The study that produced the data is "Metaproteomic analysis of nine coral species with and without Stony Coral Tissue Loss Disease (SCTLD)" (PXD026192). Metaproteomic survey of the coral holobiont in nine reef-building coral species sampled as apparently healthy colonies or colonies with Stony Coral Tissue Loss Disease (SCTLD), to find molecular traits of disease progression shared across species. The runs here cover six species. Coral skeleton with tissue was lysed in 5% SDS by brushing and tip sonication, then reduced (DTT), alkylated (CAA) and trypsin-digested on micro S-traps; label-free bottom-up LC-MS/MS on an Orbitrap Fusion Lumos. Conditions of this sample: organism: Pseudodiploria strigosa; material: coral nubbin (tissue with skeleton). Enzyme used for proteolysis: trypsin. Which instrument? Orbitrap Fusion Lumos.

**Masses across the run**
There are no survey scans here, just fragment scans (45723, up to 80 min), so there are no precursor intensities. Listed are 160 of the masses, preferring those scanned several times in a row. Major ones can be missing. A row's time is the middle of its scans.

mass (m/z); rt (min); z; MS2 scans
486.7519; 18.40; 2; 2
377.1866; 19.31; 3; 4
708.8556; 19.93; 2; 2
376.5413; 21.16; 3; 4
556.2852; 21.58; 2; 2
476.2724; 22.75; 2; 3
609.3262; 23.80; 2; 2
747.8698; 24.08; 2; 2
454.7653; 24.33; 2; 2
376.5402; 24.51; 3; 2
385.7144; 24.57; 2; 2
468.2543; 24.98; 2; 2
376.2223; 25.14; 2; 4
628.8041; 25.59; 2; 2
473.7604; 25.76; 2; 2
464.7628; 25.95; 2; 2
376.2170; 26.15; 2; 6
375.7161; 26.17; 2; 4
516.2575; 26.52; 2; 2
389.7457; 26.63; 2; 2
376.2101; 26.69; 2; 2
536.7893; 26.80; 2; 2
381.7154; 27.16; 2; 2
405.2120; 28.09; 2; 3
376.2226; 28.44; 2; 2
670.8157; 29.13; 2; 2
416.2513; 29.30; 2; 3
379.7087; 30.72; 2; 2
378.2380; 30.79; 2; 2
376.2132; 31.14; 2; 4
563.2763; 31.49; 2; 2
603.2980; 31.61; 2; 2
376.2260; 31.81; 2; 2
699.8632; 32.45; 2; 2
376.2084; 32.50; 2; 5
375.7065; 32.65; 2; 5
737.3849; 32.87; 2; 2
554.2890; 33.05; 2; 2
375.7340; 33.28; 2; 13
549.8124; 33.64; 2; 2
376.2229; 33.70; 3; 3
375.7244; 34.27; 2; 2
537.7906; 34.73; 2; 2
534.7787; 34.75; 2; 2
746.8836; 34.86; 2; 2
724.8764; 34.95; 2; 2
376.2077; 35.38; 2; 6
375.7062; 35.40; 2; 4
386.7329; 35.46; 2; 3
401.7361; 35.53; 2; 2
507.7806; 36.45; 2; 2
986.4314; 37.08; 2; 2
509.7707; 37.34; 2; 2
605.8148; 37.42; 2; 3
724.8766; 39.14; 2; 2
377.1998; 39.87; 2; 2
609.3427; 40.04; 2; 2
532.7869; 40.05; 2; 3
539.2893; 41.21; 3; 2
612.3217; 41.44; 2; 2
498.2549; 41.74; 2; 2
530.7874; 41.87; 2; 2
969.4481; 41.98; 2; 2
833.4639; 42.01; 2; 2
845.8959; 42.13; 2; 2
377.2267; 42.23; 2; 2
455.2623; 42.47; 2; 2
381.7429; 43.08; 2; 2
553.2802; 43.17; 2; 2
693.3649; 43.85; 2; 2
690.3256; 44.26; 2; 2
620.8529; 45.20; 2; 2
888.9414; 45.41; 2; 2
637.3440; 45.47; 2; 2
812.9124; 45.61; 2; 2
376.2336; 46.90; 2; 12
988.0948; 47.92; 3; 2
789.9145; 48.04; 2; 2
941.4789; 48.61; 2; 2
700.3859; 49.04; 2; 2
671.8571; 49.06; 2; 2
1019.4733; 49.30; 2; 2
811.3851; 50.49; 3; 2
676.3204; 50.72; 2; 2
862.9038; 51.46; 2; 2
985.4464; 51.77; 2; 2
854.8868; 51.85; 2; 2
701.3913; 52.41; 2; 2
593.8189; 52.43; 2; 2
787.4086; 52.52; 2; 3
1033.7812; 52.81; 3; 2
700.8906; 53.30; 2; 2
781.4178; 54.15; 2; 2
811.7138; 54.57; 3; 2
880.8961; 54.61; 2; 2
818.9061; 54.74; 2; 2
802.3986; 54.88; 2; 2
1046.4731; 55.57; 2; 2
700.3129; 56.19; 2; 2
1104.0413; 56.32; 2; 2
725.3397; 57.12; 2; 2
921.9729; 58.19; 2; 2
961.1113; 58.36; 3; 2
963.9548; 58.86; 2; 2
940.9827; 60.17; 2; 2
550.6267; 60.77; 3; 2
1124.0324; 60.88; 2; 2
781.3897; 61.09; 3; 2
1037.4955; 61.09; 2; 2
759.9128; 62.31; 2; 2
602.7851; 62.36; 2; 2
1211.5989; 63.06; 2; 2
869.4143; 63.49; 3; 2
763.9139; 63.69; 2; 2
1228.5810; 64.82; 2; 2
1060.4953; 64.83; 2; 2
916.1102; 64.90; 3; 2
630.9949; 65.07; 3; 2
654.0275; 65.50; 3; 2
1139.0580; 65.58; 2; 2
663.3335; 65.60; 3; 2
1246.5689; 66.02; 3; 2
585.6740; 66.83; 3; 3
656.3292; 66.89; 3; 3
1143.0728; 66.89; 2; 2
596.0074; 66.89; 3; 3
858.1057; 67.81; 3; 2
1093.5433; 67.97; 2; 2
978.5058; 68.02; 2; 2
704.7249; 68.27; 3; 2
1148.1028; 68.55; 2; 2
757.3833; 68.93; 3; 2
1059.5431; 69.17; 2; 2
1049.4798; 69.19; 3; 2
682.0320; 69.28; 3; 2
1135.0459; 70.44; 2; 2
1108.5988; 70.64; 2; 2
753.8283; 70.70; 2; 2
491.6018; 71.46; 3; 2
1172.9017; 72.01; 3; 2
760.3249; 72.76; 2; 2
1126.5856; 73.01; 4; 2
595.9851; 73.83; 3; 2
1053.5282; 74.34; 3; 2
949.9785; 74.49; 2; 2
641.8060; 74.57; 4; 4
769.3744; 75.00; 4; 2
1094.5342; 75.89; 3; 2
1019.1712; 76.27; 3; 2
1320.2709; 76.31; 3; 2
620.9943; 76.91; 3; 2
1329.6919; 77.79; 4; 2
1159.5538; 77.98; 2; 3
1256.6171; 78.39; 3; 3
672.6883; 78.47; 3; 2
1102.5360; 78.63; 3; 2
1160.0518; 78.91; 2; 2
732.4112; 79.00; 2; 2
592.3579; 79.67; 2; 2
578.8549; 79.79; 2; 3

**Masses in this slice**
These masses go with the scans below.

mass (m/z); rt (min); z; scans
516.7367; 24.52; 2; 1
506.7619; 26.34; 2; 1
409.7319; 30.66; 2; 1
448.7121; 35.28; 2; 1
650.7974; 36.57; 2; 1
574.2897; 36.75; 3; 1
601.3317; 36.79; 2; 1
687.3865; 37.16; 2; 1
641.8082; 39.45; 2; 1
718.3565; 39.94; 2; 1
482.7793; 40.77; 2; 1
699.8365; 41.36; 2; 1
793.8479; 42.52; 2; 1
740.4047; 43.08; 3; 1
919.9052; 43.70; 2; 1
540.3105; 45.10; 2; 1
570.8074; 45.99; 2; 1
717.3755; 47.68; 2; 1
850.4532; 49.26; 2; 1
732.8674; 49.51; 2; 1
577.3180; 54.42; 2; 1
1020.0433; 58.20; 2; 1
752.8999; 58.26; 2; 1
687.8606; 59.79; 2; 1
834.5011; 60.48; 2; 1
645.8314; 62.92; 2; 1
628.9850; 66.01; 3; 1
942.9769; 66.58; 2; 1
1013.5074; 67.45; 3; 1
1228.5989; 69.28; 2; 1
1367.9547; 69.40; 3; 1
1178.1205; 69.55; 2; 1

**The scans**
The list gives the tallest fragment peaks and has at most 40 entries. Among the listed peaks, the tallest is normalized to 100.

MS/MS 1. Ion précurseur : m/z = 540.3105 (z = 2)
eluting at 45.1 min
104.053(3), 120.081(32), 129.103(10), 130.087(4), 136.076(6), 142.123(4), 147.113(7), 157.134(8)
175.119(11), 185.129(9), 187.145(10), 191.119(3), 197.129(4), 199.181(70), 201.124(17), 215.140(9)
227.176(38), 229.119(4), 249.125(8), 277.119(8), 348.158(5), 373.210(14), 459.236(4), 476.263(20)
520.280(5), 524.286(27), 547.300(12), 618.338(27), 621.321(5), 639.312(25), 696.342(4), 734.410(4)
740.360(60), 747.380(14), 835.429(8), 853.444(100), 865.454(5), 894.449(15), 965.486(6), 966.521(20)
Candidate: LLLTDTTFR
Estimated probability: 0.99
Fragment ions:
  120.081 immonium F
  175.119 y(1)
  187.145 internal-LT-CO
  197.129 internal-LT-H2O
  199.181 a(2)
  215.140 internal-LT
  227.176 b(2)
  249.125 internal-TF
  524.286 y(4)
  639.312 y(5)
  740.360 y(6)
  835.429 y(7)-H2O
  853.444 y(7)
  966.521 y(8)

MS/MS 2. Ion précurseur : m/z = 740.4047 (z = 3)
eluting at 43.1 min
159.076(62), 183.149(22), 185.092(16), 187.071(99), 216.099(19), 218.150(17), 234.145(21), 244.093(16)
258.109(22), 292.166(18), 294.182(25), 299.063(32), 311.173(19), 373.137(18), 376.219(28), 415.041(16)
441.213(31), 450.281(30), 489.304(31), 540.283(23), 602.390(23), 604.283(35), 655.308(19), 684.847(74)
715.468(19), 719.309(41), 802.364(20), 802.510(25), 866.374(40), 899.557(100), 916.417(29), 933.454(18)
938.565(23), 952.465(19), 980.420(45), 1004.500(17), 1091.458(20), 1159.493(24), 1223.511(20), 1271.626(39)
Candidate: ISQYKPTDATTNPSLLLAASK
Estimated probability: 0.90
Fragment ions:
  234.145 y(2)
  311.173 b(3)-H2O
  376.219 y(4)
  450.281 y(9) 2+
  489.304 y(5)
  602.390 y(6)
  715.468 y(7)
  802.510 y(8)
  899.557 y(9)
  933.454 b(8)
  1004.500 b(9)

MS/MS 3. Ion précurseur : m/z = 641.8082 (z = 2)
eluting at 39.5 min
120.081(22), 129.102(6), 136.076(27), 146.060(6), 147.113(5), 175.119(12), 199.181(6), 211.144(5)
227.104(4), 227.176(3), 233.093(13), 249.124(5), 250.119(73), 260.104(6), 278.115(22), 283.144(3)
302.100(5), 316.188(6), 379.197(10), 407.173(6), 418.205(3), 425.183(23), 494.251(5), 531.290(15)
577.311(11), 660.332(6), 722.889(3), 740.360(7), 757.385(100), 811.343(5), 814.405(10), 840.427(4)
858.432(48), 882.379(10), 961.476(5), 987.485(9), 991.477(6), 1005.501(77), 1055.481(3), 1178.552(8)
Candidate: NYFTPELNER
Estimated probability: 0.99
Fragment ions:
  120.081 immonium F
  136.076 immonium Y
  175.119 y(1)
  227.104 internal-PE
  249.124 internal-FT
  250.119 a(2)
  260.104 b(2)-H2O
  278.115 b(2)
  379.197 y(6) 2+
  407.173 b(3)-H2O
  418.205 y(3)
  425.183 b(3)
  494.251 y(8)-H2O 2+
  531.290 y(4)
  660.332 y(5)
  740.360 y(6)-NH3
  757.385 y(6)
  840.427 y(7)-H2O
  858.432 y(7)
  987.485 y(8)-H2O
  1005.501 y(8)

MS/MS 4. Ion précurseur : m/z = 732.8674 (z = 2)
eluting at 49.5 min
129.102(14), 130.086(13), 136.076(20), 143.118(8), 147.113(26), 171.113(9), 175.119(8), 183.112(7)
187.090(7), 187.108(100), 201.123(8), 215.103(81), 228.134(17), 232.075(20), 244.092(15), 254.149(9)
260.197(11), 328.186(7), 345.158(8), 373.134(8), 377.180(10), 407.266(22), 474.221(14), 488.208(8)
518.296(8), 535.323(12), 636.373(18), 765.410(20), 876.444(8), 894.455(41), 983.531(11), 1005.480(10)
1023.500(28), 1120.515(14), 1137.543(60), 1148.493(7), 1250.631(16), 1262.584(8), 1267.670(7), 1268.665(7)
Candidate: DVINEEETQFLK
Estimated probability: 0.99
Fragment ions:
  129.102 y(1)-H2O
  130.086 y(1)-NH3
  147.113 y(1)
  187.108 a(2)
  215.103 b(2)
  228.134 internal-IN
  244.092 internal-NE
  260.197 y(2)
  328.186 b(3)
  373.134 internal-NEE
  377.180 internal-TQF
  407.266 y(3)
  518.296 y(4)-NH3
  535.323 y(4)
  636.373 y(5)
  765.410 y(6)
  876.444 y(7)-H2O
  894.455 y(7)
  1005.480 y(8)-H2O
  1023.500 y(8)
  1120.515 y(9)-NH3
  1137.543 y(9)
  1250.631 y(10)

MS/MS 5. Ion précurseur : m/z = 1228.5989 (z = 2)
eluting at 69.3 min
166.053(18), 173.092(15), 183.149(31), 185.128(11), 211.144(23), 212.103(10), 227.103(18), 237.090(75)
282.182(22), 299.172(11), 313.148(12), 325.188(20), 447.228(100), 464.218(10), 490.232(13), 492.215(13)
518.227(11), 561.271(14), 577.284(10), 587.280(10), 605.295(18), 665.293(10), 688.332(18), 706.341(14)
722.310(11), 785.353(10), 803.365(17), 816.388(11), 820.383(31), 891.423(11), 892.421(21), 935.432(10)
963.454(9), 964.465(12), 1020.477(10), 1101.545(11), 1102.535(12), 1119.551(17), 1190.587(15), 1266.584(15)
Candidate: AINPESGFFGVAPGSSYLTNPIAM[Oxidation]
Estimated probability: 0.90
Fragment ions:
  166.053 y(1)
  173.092 y(2)-CH4SO
  183.149 internal-PI-CO
  185.128 b(2)
  211.144 internal-PI
  212.103 internal-NP
  227.103 internal-PE
  237.090 y(2)
  282.182 internal-PIA
  299.172 b(3)
  325.188 internal-INP
  447.228 y(4)
  518.227 internal-PESGF
  561.271 y(5)
  605.295 internal-PGSSYL
  665.293 internal-PESGFF
  816.388 b(8)
  963.454 b(9)
  1020.477 b(10)
  1101.545 b(11)-H2O
  1119.551 b(11)
  1190.587 b(12)

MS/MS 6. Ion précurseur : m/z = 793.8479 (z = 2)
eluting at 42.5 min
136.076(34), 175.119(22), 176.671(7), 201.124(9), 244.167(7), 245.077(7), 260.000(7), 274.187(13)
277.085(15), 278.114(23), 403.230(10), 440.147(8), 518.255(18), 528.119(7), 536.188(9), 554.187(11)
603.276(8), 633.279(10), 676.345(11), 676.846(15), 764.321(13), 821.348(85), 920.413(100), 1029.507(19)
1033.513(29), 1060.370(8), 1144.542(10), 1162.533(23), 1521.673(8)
Candidate: GGYM[Oxidation]EIVGMDN[Deamidated]EVR
Estimated probability: 0.99
Fragment ions:
  136.076 immonium Y
  175.119 y(1)
  245.077 internal-N[Deamidated]E
  274.187 y(2)
  277.085 internal-M[Oxidation]E
  278.114 b(3)
  403.230 y(3)
  440.147 internal-YM[Oxidation]E
  518.255 y(4)
  536.188 b(5)-H2O
  554.187 b(5)
  603.276 b(6)-CH4SO
  633.279 y(5)
  764.321 y(6)
  821.348 y(7)
  920.413 y(8)
  1033.513 y(9)
  1144.542 y(10)-H2O
  1162.533 y(10)

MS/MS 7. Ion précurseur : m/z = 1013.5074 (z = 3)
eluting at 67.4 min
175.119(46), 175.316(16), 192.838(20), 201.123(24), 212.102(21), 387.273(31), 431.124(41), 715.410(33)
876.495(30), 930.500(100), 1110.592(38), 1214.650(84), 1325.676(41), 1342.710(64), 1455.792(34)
Candidate: EGM[Oxidation]DVYDTLLTQAEIQGNISQVNDVIR isolated at M+1
Estimated probability: 0.90
Fragment ions:
  175.119 y(1)
  201.123 internal-IS
  387.273 y(3)
  431.124 b(4)-H2O
  715.410 y(6)
  930.500 y(8)
  1214.650 y(11)
  1325.676 y(12)-NH3
  1342.710 y(12)
  1455.792 y(13)

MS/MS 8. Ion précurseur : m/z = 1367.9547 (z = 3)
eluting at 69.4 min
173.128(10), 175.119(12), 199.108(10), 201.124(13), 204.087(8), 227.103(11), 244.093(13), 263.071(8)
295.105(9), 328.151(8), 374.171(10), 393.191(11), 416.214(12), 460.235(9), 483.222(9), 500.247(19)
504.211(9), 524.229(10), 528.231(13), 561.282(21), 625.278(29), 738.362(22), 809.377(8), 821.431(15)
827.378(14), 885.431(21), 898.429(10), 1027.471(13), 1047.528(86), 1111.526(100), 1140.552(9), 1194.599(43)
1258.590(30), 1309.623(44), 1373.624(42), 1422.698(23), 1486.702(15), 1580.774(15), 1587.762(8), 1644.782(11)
Candidate: SLGQNPTEAELQDM[Oxidation]INEVDADGNGTIDFPEFLTMM[Oxidation]AR
Estimated probability: 0.85
Also possible: SLGQNPTEAELQDM[Oxidation]INEVDADGNGTIDFPEFLTM[Oxidation]MAR (0.10)
The site of the modification is ambiguous.
Fragment ions (first sequence):
  173.128 a(2)
  175.119 y(1)
  199.108 internal-PT
  201.124 b(2)
  227.103 internal-PE
  244.093 internal-QD
  263.071 internal-DM[Oxidation]
  328.151 internal-PTE
  374.171 internal-FPE
  393.191 y(3)
  460.235 y(4)-CH4SO
  483.222 b(5)-NH3
  500.247 b(5)
  504.211 internal-LQDM[Oxidation]
  524.229 y(4)
  528.231 internal-PTEAE
  561.282 y(5)-CH4SO
  625.278 y(5)
  738.362 y(6)
  809.377 b(8)-H2O
  821.431 y(7)-CH4SO
  827.378 b(8)
  885.431 y(7)
  898.429 b(9)
  1027.471 b(10)
  1047.528 y(9)-CH4SO
  1111.526 y(9)
  1140.552 b(11)
  1194.599 y(10)-CH4SO
  1258.590 y(10)
  1309.623 y(11)-CH4SO
  1373.624 y(11)
  1422.698 y(12)-CH4SO
  1486.702 y(12)
  1580.774 y(14)-CH4SO
  1587.762 y(13)
  1644.782 y(14)

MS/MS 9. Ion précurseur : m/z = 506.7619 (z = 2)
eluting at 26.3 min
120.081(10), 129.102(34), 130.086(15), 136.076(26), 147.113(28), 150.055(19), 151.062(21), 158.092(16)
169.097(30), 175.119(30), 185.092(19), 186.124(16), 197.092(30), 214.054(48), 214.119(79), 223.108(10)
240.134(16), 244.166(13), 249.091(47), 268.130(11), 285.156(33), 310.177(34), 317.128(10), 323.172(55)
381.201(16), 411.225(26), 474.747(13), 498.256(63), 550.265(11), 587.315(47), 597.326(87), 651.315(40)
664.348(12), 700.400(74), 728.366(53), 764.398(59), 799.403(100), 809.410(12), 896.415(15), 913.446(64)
Candidate: VNAMVSTYK
Estimated probability: 0.99
Fragment ions:
  129.102 y(1)-H2O
  130.086 y(1)-NH3
  136.076 immonium Y
  147.113 y(1)
  186.124 a(2)
  197.092 b(2)-NH3
  214.119 b(2)
  268.130 b(3)-NH3
  285.156 b(3)
  310.177 y(2)
  317.128 internal-NAM
  411.225 y(3)
  498.256 y(4)
  597.326 y(5)
  728.366 y(6)
  799.403 y(7)
  896.415 y(8)-NH3
  913.446 y(8)

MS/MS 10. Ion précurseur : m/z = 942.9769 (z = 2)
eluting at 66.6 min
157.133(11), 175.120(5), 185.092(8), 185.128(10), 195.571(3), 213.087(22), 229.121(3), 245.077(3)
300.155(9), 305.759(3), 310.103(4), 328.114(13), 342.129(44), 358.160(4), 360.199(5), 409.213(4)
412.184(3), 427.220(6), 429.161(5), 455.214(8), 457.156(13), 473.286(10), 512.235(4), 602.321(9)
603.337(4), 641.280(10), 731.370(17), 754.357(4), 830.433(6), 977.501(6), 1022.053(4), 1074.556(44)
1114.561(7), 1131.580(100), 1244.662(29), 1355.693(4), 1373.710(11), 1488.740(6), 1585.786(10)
Candidate: ALDPDEIGPFVEELANR
Estimated probability: 0.99
Fragment ions:
  157.133 a(2)
  175.120 y(1)
  185.092 internal-DP-CO
  185.128 b(2)
  213.087 internal-DP
  245.077 internal-DE
  300.155 b(3)
  328.114 internal-DPD
  342.129 internal-PDE
  358.160 internal-DEI
  360.199 y(3)
  455.214 internal-PDEI
  457.156 internal-DPDE
  473.286 y(4)
  512.235 b(5)
  602.321 y(5)
  641.280 b(6)
  731.370 y(6)
  754.357 b(7)
  830.433 y(7)
  977.501 y(8)
  1074.556 y(9)
  1114.561 y(10)-NH3
  1131.580 y(10)
  1244.662 y(11)
  1355.693 y(12)-H2O
  1373.710 y(12)
  1488.740 y(13)
  1585.786 y(14)

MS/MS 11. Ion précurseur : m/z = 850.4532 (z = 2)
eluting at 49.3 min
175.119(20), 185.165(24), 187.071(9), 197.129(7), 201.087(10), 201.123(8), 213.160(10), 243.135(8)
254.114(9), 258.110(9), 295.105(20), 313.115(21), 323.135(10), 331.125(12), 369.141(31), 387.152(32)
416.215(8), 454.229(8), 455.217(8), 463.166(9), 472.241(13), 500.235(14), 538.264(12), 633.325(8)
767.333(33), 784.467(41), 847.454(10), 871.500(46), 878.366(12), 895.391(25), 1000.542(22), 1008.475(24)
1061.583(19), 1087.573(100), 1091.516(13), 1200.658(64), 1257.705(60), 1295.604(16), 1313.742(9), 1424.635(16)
Candidate: EAADIISESPSALQLR
Estimated probability: 0.99
Fragment ions:
  175.119 y(1)
  187.071 internal-AD
  201.087 b(2)
  201.123 internal-IS
  254.114 b(3)-H2O
  258.110 internal-AAD
  369.141 b(4)-H2O
  387.152 b(4)
  472.241 a(5)
  500.235 b(5)
  784.467 y(7)
  871.500 y(8)
  1000.542 y(9)
  1087.573 y(10)
  1200.658 y(11)
  1313.742 y(12)

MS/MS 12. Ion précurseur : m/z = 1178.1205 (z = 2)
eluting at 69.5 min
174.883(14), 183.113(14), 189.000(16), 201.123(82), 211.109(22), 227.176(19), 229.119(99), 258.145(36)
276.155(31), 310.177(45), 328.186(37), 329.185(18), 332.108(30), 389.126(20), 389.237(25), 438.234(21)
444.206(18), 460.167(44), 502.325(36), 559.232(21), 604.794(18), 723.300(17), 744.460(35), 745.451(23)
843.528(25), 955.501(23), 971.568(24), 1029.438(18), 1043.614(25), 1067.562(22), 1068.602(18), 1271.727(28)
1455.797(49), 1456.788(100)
Candidate: EVVAGSQDIGQDLAQ[Deamidated]VELLIEK
Estimated probability: 0.65
Also possible: EVVAGSQDIGQ[Deamidated]DLAQVELLIEK (0.10)
The site of the modification is ambiguous.
Fragment ions (first sequence):
  201.123 a(2)
  211.109 b(2)-H2O
  227.176 internal-LL
  229.119 b(2)
  258.145 y(2)-H2O
  276.155 y(2)
  310.177 b(3)-H2O
  328.186 b(3)
  389.237 y(3)
  438.234 b(5)-H2O
  502.325 y(4)
  744.460 y(6)
  843.528 y(7)
  1043.614 y(9)
  1271.727 y(11)
  1456.788 y(13)

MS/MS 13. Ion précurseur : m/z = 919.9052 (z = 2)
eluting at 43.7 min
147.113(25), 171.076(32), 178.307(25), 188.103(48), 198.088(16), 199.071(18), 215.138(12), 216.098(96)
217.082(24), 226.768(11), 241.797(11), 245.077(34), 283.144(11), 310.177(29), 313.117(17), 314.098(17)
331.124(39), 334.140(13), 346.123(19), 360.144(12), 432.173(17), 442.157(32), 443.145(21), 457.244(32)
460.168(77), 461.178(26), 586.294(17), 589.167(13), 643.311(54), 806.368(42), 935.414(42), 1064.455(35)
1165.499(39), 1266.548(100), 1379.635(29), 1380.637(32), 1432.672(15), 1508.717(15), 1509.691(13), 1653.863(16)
Candidate: NTDEITSEEYAEFYK
Estimated probability: 0.99
Fragment ions:
  147.113 y(1)
  188.103 a(2)
  198.088 b(2)-H2O
  199.071 b(2)-NH3
  215.138 internal-IT
  216.098 b(2)
  217.082 internal-TD
  245.077 internal-DE
  310.177 y(2)
  313.117 b(3)-H2O
  314.098 b(3)-NH3
  331.124 b(3)
  346.123 internal-TDE
  432.173 a(4)
  442.157 b(4)-H2O
  443.145 b(4)-NH3
  457.244 y(3)
  460.168 b(4)
  586.294 y(4)
  1165.499 y(9)
  1266.548 y(10)
  1379.635 y(11)
  1380.637 y(11) iso1

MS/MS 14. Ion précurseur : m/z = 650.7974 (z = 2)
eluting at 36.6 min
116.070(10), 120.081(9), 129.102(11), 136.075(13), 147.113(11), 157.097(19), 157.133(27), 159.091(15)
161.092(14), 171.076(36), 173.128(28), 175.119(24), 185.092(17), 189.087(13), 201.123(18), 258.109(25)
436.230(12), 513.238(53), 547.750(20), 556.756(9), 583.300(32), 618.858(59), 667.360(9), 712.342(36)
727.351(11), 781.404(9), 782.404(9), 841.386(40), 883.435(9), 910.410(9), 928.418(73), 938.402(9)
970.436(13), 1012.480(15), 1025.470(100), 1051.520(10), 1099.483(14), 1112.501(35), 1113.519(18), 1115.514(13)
Candidate: STSPSEEFFNR
Estimated probability: 0.99
Fragment ions:
  120.081 immonium F
  157.097 internal-SP-CO
  161.092 a(2)
  171.076 b(2)-H2O
  175.119 y(1)
  185.092 internal-SP
  189.087 b(2)
  258.109 b(3)-H2O
  436.230 y(3)
  513.238 y(8) 2+
  547.750 y(9)-H2O 2+
  556.756 y(9) 2+
  583.300 y(4)
  712.342 y(5)
  841.386 y(6)
  910.410 y(7)-H2O
  928.418 y(7)
  1025.470 y(8)
  1112.501 y(9)

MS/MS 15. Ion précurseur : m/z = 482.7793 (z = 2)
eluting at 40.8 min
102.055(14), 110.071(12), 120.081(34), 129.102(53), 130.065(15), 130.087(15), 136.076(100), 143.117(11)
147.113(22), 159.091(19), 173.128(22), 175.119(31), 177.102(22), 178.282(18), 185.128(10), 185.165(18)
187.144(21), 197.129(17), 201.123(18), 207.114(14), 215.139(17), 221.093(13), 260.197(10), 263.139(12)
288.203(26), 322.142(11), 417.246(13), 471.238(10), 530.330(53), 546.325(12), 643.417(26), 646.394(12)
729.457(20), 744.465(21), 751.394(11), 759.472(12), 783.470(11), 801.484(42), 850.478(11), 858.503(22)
Candidate: YGTILEIR
Estimated probability: 0.99
Fragment ions:
  102.055 immonium E
  136.076 immonium Y
  175.119 y(1)
  187.144 internal-TI-CO
  197.129 internal-TI-H2O
  215.139 internal-TI
  221.093 b(2)
  288.203 y(2)
  322.142 b(3)
  417.246 y(3)
  530.330 y(4)
  643.417 y(5)
  744.465 y(6)
  783.470 y(7)-H2O
  801.484 y(7)

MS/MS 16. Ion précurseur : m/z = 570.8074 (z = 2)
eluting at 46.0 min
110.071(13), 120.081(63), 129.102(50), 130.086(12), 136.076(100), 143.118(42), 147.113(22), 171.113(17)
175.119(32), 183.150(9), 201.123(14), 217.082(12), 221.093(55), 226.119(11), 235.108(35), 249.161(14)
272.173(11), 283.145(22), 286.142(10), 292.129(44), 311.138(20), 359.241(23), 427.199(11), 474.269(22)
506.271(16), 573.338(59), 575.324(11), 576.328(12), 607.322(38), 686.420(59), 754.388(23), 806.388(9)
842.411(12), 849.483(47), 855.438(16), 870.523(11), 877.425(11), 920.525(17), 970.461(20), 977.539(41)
Candidate: YGAYIVDALR
Estimated probability: 0.99
Fragment ions:
  136.076 immonium Y
  175.119 y(1)
  221.093 b(2)
  235.108 internal-AY
  286.142 internal-VDA
  292.129 b(3)
  359.241 y(3)
  474.269 y(4)
  573.338 y(5)
  686.420 y(6)
  849.483 y(7)
  920.525 y(8)
  977.539 y(9)

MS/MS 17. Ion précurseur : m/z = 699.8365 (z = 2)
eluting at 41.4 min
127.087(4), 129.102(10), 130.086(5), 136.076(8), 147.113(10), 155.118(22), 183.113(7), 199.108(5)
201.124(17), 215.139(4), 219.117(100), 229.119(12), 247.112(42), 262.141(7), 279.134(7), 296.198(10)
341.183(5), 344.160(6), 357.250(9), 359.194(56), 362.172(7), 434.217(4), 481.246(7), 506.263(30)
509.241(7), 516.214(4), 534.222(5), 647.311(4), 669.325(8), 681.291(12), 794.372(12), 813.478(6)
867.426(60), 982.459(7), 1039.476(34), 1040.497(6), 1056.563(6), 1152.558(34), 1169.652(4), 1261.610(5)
Candidate: M[Oxidation]VIADPSYFPDK
Estimated probability: 0.99
Fragment ions:
  129.102 y(1)-H2O
  130.086 y(1)-NH3
  136.076 immonium Y
  147.113 y(1)
  183.113 b(2)-CH4SO
  219.117 a(2)
  247.112 b(2)
  262.141 y(2)
  296.198 b(3)-CH4SO
  341.183 y(3)-H2O
  359.194 y(3)
  506.263 y(4)
  669.325 y(5)
  1039.476 y(9)
  1152.558 y(10)

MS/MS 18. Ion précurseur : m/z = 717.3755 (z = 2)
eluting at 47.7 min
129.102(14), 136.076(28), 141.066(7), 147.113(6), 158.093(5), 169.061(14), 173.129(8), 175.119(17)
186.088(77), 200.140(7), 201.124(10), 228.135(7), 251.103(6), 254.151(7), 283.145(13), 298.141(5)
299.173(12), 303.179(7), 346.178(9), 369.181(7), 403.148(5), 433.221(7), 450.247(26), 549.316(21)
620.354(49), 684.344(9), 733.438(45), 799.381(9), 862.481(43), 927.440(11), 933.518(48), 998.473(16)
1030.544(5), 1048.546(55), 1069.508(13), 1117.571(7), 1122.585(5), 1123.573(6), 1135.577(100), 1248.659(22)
Candidate: ANLSDAEVALFQR
Estimated probability: 0.99
Fragment ions:
  158.093 a(2)
  169.061 b(2)-NH3
  173.129 internal-LS-CO
  175.119 y(1)
  186.088 b(2)
  200.140 internal-NL-CO
  201.124 internal-LS
  228.135 internal-NL
  299.173 b(3)
  303.179 y(2)
  369.181 b(4)-NH3
  403.148 internal-SDAE
  433.221 y(3)-NH3
  450.247 y(3)
  733.438 y(6)
  862.481 y(7)
  933.518 y(8)
  1048.546 y(9)
  1117.571 y(10)-H2O
  1135.577 y(10)
  1248.659 y(11)

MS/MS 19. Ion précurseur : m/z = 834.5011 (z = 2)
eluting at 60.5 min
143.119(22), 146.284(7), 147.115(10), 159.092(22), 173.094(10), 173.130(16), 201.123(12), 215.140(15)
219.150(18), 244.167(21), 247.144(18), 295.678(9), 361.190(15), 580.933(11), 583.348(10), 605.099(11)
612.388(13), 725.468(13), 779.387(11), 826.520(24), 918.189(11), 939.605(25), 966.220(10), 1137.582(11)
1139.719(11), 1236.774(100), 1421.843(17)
Candidate: FVNAPTVITLVGLPAR
Estimated probability: 0.99
Fragment ions:
  173.130 internal-TV-CO
  201.123 internal-TV
  215.140 internal-IT
  219.150 a(2)
  247.144 b(2)
  361.190 b(3)
  612.388 y(6)
  725.468 y(7)
  826.520 y(8)
  939.605 y(9)
  1139.719 y(11)
  1236.774 y(12)
  1421.843 y(14)

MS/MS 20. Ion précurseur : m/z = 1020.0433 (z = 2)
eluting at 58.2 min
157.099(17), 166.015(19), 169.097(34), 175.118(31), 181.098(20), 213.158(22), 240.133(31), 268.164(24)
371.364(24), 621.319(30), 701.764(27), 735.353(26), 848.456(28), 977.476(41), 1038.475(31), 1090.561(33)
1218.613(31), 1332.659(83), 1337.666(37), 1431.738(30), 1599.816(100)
Candidate: AGLPTPAVNQIELNPYWR
Estimated probability: 0.99
Fragment ions:
  169.097 internal-PA
  175.118 y(1)
  268.164 internal-GLP
  621.319 y(4)
  735.353 y(5)
  977.476 y(7)
  1090.561 y(8)
  1218.613 y(9)
  1332.659 y(10)
  1431.738 y(11)
  1599.816 y(13)

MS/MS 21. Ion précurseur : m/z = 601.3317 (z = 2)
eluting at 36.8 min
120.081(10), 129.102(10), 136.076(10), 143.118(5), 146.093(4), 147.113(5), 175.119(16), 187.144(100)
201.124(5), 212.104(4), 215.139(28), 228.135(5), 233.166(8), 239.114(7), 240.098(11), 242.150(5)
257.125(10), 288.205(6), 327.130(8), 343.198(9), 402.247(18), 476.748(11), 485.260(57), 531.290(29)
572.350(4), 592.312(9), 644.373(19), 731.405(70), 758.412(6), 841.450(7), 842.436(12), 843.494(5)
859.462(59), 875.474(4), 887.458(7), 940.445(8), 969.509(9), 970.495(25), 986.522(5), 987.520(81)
Candidate: TIQQSLENIR
Estimated probability: 0.99
Fragment ions:
  175.119 y(1)
  187.144 a(2)
  201.124 internal-SL
  215.139 b(2)
  228.135 internal-NI
  242.150 internal-IQ
  257.125 internal-QQ
  288.205 y(2)
  343.198 b(3)
  402.247 y(3)
  485.260 y(8)-H2O 2+
  531.290 y(4)
  644.373 y(5)
  731.405 y(6)
  841.450 y(7)-H2O
  842.436 y(7)-NH3
  859.462 y(7)
  969.509 y(8)-H2O
  970.495 y(8)-NH3
  987.520 y(8)

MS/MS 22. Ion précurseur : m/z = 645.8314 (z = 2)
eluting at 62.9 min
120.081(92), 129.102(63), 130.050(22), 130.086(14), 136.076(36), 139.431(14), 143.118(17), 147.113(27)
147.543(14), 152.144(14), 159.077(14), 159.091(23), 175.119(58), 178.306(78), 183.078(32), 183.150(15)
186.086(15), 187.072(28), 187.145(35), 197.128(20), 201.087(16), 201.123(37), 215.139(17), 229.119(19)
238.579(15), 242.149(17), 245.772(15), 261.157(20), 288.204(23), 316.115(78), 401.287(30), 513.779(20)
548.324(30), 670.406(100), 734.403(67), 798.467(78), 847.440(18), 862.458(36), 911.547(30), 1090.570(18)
Candidate: [Acetyl]-SADLQWM[Oxidation]ILR
Estimated probability: 0.99
Fragment ions:
  130.050 b(1)
  159.091 immonium W
  175.119 y(1)
  183.078 b(2)-H2O
  201.087 b(2)
  288.204 y(2)
  316.115 b(3)
  401.287 y(3)
  548.324 y(4)
  670.406 y(5)-CH4SO
  734.403 y(5)
  798.467 y(6)-CH4SO
  862.458 y(6)
  911.547 y(7)-CH4SO
  1090.570 y(8)

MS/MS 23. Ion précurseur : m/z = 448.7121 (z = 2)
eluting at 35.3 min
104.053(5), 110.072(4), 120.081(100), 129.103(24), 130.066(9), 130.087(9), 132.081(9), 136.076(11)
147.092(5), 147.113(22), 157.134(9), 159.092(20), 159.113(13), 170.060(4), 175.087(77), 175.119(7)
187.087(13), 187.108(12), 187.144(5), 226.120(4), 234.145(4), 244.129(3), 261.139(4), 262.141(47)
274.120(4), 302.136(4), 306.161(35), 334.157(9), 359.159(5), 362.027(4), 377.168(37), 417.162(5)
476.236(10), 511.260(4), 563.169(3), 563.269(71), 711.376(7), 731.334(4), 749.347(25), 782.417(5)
Candidate: FWSVDDK
Estimated probability: 0.99
Fragment ions:
  120.081 immonium F
  129.103 y(1)-H2O
  130.087 y(1)-NH3
  147.113 y(1)
  159.092 immonium W
  159.113 internal-SV-CO
  187.108 internal-SV
  244.129 y(2)-H2O
  262.141 y(2)
  274.120 internal-WS
  302.136 internal-SVD
  306.161 a(2)
  334.157 b(2)
  359.159 y(3)-H2O
  377.168 y(3)
  417.162 internal-SVDD
  476.236 y(4)
  563.269 y(5)
  731.334 y(6)-H2O
  749.347 y(6)

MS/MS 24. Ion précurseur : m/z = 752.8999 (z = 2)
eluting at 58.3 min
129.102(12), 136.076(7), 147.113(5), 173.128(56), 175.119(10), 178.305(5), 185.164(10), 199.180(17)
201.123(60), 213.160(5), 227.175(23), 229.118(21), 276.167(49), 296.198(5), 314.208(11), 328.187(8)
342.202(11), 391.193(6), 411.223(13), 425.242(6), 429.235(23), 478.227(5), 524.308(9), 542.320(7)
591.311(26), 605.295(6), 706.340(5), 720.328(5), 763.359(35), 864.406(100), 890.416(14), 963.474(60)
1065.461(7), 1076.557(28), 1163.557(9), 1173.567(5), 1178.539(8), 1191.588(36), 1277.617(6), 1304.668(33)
Candidate: TVLDLVTGDLSDTR
Estimated probability: 0.99
Fragment ions:
  173.128 a(2)
  175.119 y(1)
  185.164 internal-VL-CO
  201.123 b(2)
  213.160 internal-VL
  229.118 internal-LD
  276.167 y(2)
  296.198 b(3)-H2O
  314.208 b(3)
  328.187 internal-VLD
  342.202 internal-LDL
  391.193 y(3)
  411.223 b(4)-H2O
  429.235 b(4)
  478.227 y(4)
  524.308 b(5)-H2O
  542.320 b(5)
  591.311 y(5)
  706.340 y(6)
  763.359 y(7)
  864.406 y(8)
  963.474 y(9)
  1076.557 y(10)
  1173.567 y(11)-H2O
  1191.588 y(11)
  1304.668 y(12)

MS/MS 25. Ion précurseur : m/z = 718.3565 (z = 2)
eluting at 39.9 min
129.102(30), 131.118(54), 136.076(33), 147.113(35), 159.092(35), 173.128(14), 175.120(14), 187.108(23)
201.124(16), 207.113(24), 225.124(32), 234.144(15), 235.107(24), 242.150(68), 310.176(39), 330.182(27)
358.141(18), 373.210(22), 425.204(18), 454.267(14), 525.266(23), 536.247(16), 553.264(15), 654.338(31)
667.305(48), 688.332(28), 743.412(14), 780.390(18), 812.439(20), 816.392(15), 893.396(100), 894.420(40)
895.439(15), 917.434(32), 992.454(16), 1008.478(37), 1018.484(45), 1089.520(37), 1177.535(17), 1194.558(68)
Candidate: LQWNNLNQDYK
Estimated probability: 0.99
Fragment ions:
  129.102 y(1)-H2O
  136.076 immonium Y
  147.113 y(1)
  159.092 immonium W
  225.124 b(2)-NH3
  242.150 b(2)
  310.176 y(2)
  425.204 y(3)
  553.264 y(4)
  667.305 y(5)
  780.390 y(6)
  1008.478 y(8)
  1177.535 y(9)-NH3
  1194.558 y(9)

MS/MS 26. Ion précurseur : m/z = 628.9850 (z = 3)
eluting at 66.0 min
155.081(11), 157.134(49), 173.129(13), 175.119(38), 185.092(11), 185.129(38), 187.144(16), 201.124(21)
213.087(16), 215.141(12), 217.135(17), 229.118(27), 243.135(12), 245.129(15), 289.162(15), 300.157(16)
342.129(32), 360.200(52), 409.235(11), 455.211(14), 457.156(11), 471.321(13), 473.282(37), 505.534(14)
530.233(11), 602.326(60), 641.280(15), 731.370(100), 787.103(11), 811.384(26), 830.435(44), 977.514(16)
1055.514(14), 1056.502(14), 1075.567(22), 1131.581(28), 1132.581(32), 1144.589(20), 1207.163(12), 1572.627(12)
The same neutral mass as scan 10, at another charge. Recurring here: scan 10's y(1), y(3), y(4), y(5), y(6), y(7), y(8) and y(10).
Candidate: ALDPDEIGPFVEELANR
Estimated probability: 0.99
Fragment ions:
  155.081 internal-GP
  157.134 a(2)
  175.119 y(1)
  185.092 internal-DP-CO
  185.129 b(2)
  201.124 internal-LD-CO
  213.087 internal-DP
  215.141 internal-EI-CO
  217.135 internal-PF-CO
  229.118 internal-LD
  243.135 internal-EI
  245.129 internal-PF
  289.162 y(2)
  300.157 b(3)
  342.129 internal-PDE
  360.200 y(3)
  455.211 internal-PDEI
  457.156 internal-DPDE
  473.282 y(4)
  602.326 y(5)
  641.280 b(6)
  731.370 y(6)
  811.384 b(8)
  830.435 y(7)
  977.514 y(8)
  1055.514 b(10)
  1131.581 y(10)
  1132.581 y(10) iso1

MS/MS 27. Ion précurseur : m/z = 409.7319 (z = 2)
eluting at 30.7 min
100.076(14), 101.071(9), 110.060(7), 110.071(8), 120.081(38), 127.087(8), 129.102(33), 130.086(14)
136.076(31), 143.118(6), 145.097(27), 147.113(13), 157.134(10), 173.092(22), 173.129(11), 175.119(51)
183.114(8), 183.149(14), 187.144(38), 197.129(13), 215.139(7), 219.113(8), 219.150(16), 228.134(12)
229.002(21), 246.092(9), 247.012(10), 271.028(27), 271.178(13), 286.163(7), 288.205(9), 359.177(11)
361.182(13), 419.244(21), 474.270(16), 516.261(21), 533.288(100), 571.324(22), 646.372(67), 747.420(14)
Candidate: ATINMLR
Estimated probability: 0.98
Fragment ions:
  145.097 a(2)
  173.092 b(2)
  175.119 y(1)
  187.144 internal-TI-CO
  197.129 internal-TI-H2O
  215.139 internal-TI
  228.134 internal-IN
  246.092 internal-NM
  271.178 y(2)-NH3
  288.205 y(2)
  359.177 internal-INM
  419.244 y(3)
  516.261 y(4)-NH3
  533.288 y(4)
  646.372 y(5)
  747.420 y(6)

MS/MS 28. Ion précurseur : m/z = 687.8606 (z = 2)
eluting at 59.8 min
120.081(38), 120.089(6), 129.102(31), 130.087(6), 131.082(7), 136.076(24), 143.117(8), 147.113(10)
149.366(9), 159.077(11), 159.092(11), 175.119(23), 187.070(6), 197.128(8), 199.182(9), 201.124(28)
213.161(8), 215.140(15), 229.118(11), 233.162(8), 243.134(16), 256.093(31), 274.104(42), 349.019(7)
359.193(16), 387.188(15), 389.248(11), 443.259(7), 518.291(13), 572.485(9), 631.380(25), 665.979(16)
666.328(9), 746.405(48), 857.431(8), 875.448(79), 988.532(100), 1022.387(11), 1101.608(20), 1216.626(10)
Candidate: ASN[Deamidated]ILEDLETLR
Estimated probability: 0.99
Fragment ions:
  131.082 a(2)
  159.077 b(2)
  175.119 y(1)
  197.128 internal-TL-H2O
  201.124 internal-N[Deamidated]I-CO
  215.140 internal-TL
  229.118 internal-N[Deamidated]I
  243.134 internal-LE
  256.093 b(3)-H2O
  274.104 b(3)
  359.193 a(4)
  387.188 b(4)
  389.248 y(3)
  518.291 y(4)
  631.380 y(5)
  746.405 y(6)
  857.431 b(8)
  875.448 y(7)
  988.532 y(8)
  1101.608 y(9)
  1216.626 y(10)

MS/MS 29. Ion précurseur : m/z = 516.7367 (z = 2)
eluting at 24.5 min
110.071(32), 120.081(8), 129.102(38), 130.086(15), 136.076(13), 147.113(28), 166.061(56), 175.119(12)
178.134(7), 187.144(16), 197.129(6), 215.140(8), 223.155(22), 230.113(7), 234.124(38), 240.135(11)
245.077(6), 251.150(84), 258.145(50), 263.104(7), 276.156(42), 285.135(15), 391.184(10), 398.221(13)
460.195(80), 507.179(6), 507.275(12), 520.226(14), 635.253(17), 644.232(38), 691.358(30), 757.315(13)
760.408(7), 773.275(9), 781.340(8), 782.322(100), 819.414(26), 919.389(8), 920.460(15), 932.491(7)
Candidate: IHFDEDEK
Estimated probability: 0.99
Fragment ions:
  110.071 immonium H
  120.081 immonium F
  129.102 y(1)-H2O
  130.086 y(1)-NH3
  147.113 y(1)
  223.155 a(2)
  245.077 internal-DE
  251.150 b(2)
  258.145 y(2)-H2O
  263.104 internal-FD
  276.156 y(2)
  285.135 internal-HF
  391.184 y(3)
  398.221 b(3)
  460.195 y(7) 2+
  520.226 y(4)
  635.253 y(5)
  757.315 b(6)
  782.322 y(6)
  919.389 y(7)

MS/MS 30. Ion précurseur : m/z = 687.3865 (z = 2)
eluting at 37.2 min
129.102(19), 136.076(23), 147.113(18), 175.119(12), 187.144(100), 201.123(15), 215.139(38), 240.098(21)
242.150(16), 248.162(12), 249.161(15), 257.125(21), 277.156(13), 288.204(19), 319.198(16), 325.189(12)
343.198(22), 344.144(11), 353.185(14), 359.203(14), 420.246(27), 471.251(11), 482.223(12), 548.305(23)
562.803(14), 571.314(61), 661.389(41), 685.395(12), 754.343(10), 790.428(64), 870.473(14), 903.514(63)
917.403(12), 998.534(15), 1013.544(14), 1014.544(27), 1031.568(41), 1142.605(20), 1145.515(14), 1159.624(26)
Candidate: TLQQLELQTATK
Estimated probability: 0.99
Fragment ions:
  129.102 y(1)-H2O
  147.113 y(1)
  187.144 a(2)
  215.139 b(2)
  242.150 internal-LQ
  248.162 y(2)
  257.125 internal-QQ
  319.198 y(3)
  325.189 b(3)-H2O
  343.198 b(3)
  420.246 y(4)
  471.251 b(4)
  548.305 y(5)
  571.314 y(10)-H2O 2+
  661.389 y(6)
  790.428 y(7)
  903.514 y(8)
  1014.544 y(9)-NH3
  1031.568 y(9)
  1142.605 y(10)-NH3
  1159.624 y(10)

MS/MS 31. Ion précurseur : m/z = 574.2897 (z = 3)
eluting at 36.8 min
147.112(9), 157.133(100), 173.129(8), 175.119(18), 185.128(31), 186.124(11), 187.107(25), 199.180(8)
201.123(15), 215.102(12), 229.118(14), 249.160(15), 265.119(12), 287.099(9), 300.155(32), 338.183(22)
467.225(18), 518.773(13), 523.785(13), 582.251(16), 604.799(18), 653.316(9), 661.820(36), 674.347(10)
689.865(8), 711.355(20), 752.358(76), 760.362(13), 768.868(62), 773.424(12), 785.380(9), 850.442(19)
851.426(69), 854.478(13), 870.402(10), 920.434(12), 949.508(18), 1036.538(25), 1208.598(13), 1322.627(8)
Candidate: AIDVNGDGKVGLDEYR
Estimated probability: 0.99
Fragment ions:
  157.133 a(2)
  175.119 y(1)
  185.128 b(2)
  186.124 internal-GK
  187.107 internal-DV-CO
  201.123 internal-ID-CO
  215.102 internal-DV
  229.118 internal-ID
  287.099 internal-NGD
  300.155 b(3)
  338.183 y(2)
  467.225 y(3)
  518.773 y(9) 2+
  582.251 y(4)
  604.799 y(11) 2+
  661.820 y(12) 2+
  711.355 y(13) 2+
  752.358 y(6)
  760.362 y(14)-NH3 2+
  768.868 y(14) 2+
  851.426 y(7)
  1036.538 y(9)
  1208.598 y(11)
  1322.627 y(12)

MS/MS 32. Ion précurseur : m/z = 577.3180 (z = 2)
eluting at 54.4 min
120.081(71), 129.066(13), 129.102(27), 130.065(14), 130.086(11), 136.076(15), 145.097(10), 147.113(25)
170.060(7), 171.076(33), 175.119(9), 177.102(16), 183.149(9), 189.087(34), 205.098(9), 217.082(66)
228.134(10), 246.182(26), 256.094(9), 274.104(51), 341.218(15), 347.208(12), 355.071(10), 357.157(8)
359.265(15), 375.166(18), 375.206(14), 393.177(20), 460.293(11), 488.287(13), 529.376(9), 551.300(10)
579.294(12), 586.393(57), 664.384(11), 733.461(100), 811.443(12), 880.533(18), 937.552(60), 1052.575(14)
Candidate: TDGFFGGLIVK
Estimated probability: 0.99
Fragment ions:
  120.081 immonium F
  129.102 y(1)-H2O
  130.086 y(1)-NH3
  147.113 y(1)
  177.102 internal-GF-CO
  189.087 a(2)
  205.098 internal-GF
  217.082 b(2)
  228.134 internal-GGL
  246.182 y(2)
  256.094 b(3)-H2O
  274.104 b(3)
  341.218 internal-GGLI
  359.265 y(3)
  375.206 internal-FGGL
  529.376 y(5)
  586.393 y(6)
  733.461 y(7)
  880.533 y(8)
  937.552 y(9)
  1052.575 y(10)

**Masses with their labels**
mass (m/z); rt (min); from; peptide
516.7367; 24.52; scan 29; IHFDEDEK
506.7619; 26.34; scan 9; VNAMVSTYK
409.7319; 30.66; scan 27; ATINMLR
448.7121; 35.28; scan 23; FWSVDDK
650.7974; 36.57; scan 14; STSPSEEFFNR
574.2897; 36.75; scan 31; AIDVNGDGKVGLDEYR
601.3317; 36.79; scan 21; TIQQSLENIR
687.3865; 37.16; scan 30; TLQQLELQTATK
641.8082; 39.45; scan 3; NYFTPELNER
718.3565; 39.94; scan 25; LQWNNLNQDYK
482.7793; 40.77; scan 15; YGTILEIR
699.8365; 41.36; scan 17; M[Oxidation]VIADPSYFPDK
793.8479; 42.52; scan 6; GGYM[Oxidation]EIVGMDN[Deamidated]EVR
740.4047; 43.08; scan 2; ISQYKPTDATTNPSLLLAASK
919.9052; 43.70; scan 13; NTDEITSEEYAEFYK
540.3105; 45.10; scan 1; LLLTDTTFR
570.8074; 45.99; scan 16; YGAYIVDALR
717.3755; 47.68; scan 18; ANLSDAEVALFQR
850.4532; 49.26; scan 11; EAADIISESPSALQLR
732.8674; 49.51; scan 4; DVINEEETQFLK
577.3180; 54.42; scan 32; TDGFFGGLIVK
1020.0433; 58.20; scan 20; AGLPTPAVNQIELNPYWR
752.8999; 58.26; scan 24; TVLDLVTGDLSDTR
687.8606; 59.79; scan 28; ASN[Deamidated]ILEDLETLR
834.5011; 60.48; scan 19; FVNAPTVITLVGLPAR
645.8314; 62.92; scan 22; [Acetyl]-SADLQWM[Oxidation]ILR
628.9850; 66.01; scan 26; ALDPDEIGPFVEELANR
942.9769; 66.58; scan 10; ALDPDEIGPFVEELANR
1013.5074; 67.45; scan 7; EGM[Oxidation]DVYDTLLTQAEIQGNISQVNDVIR isolated at M+1
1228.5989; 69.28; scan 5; AINPESGFFGVAPGSSYLTNPIAM[Oxidation]
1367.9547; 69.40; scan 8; SLGQNPTEAELQDM[Oxidation]INEVDADGNGTIDFPEFLTMM[Oxidation]AR (site uncertain)
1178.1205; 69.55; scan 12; EVVAGSQDIGQDLAQ[Deamidated]VELLIEK (uncertain)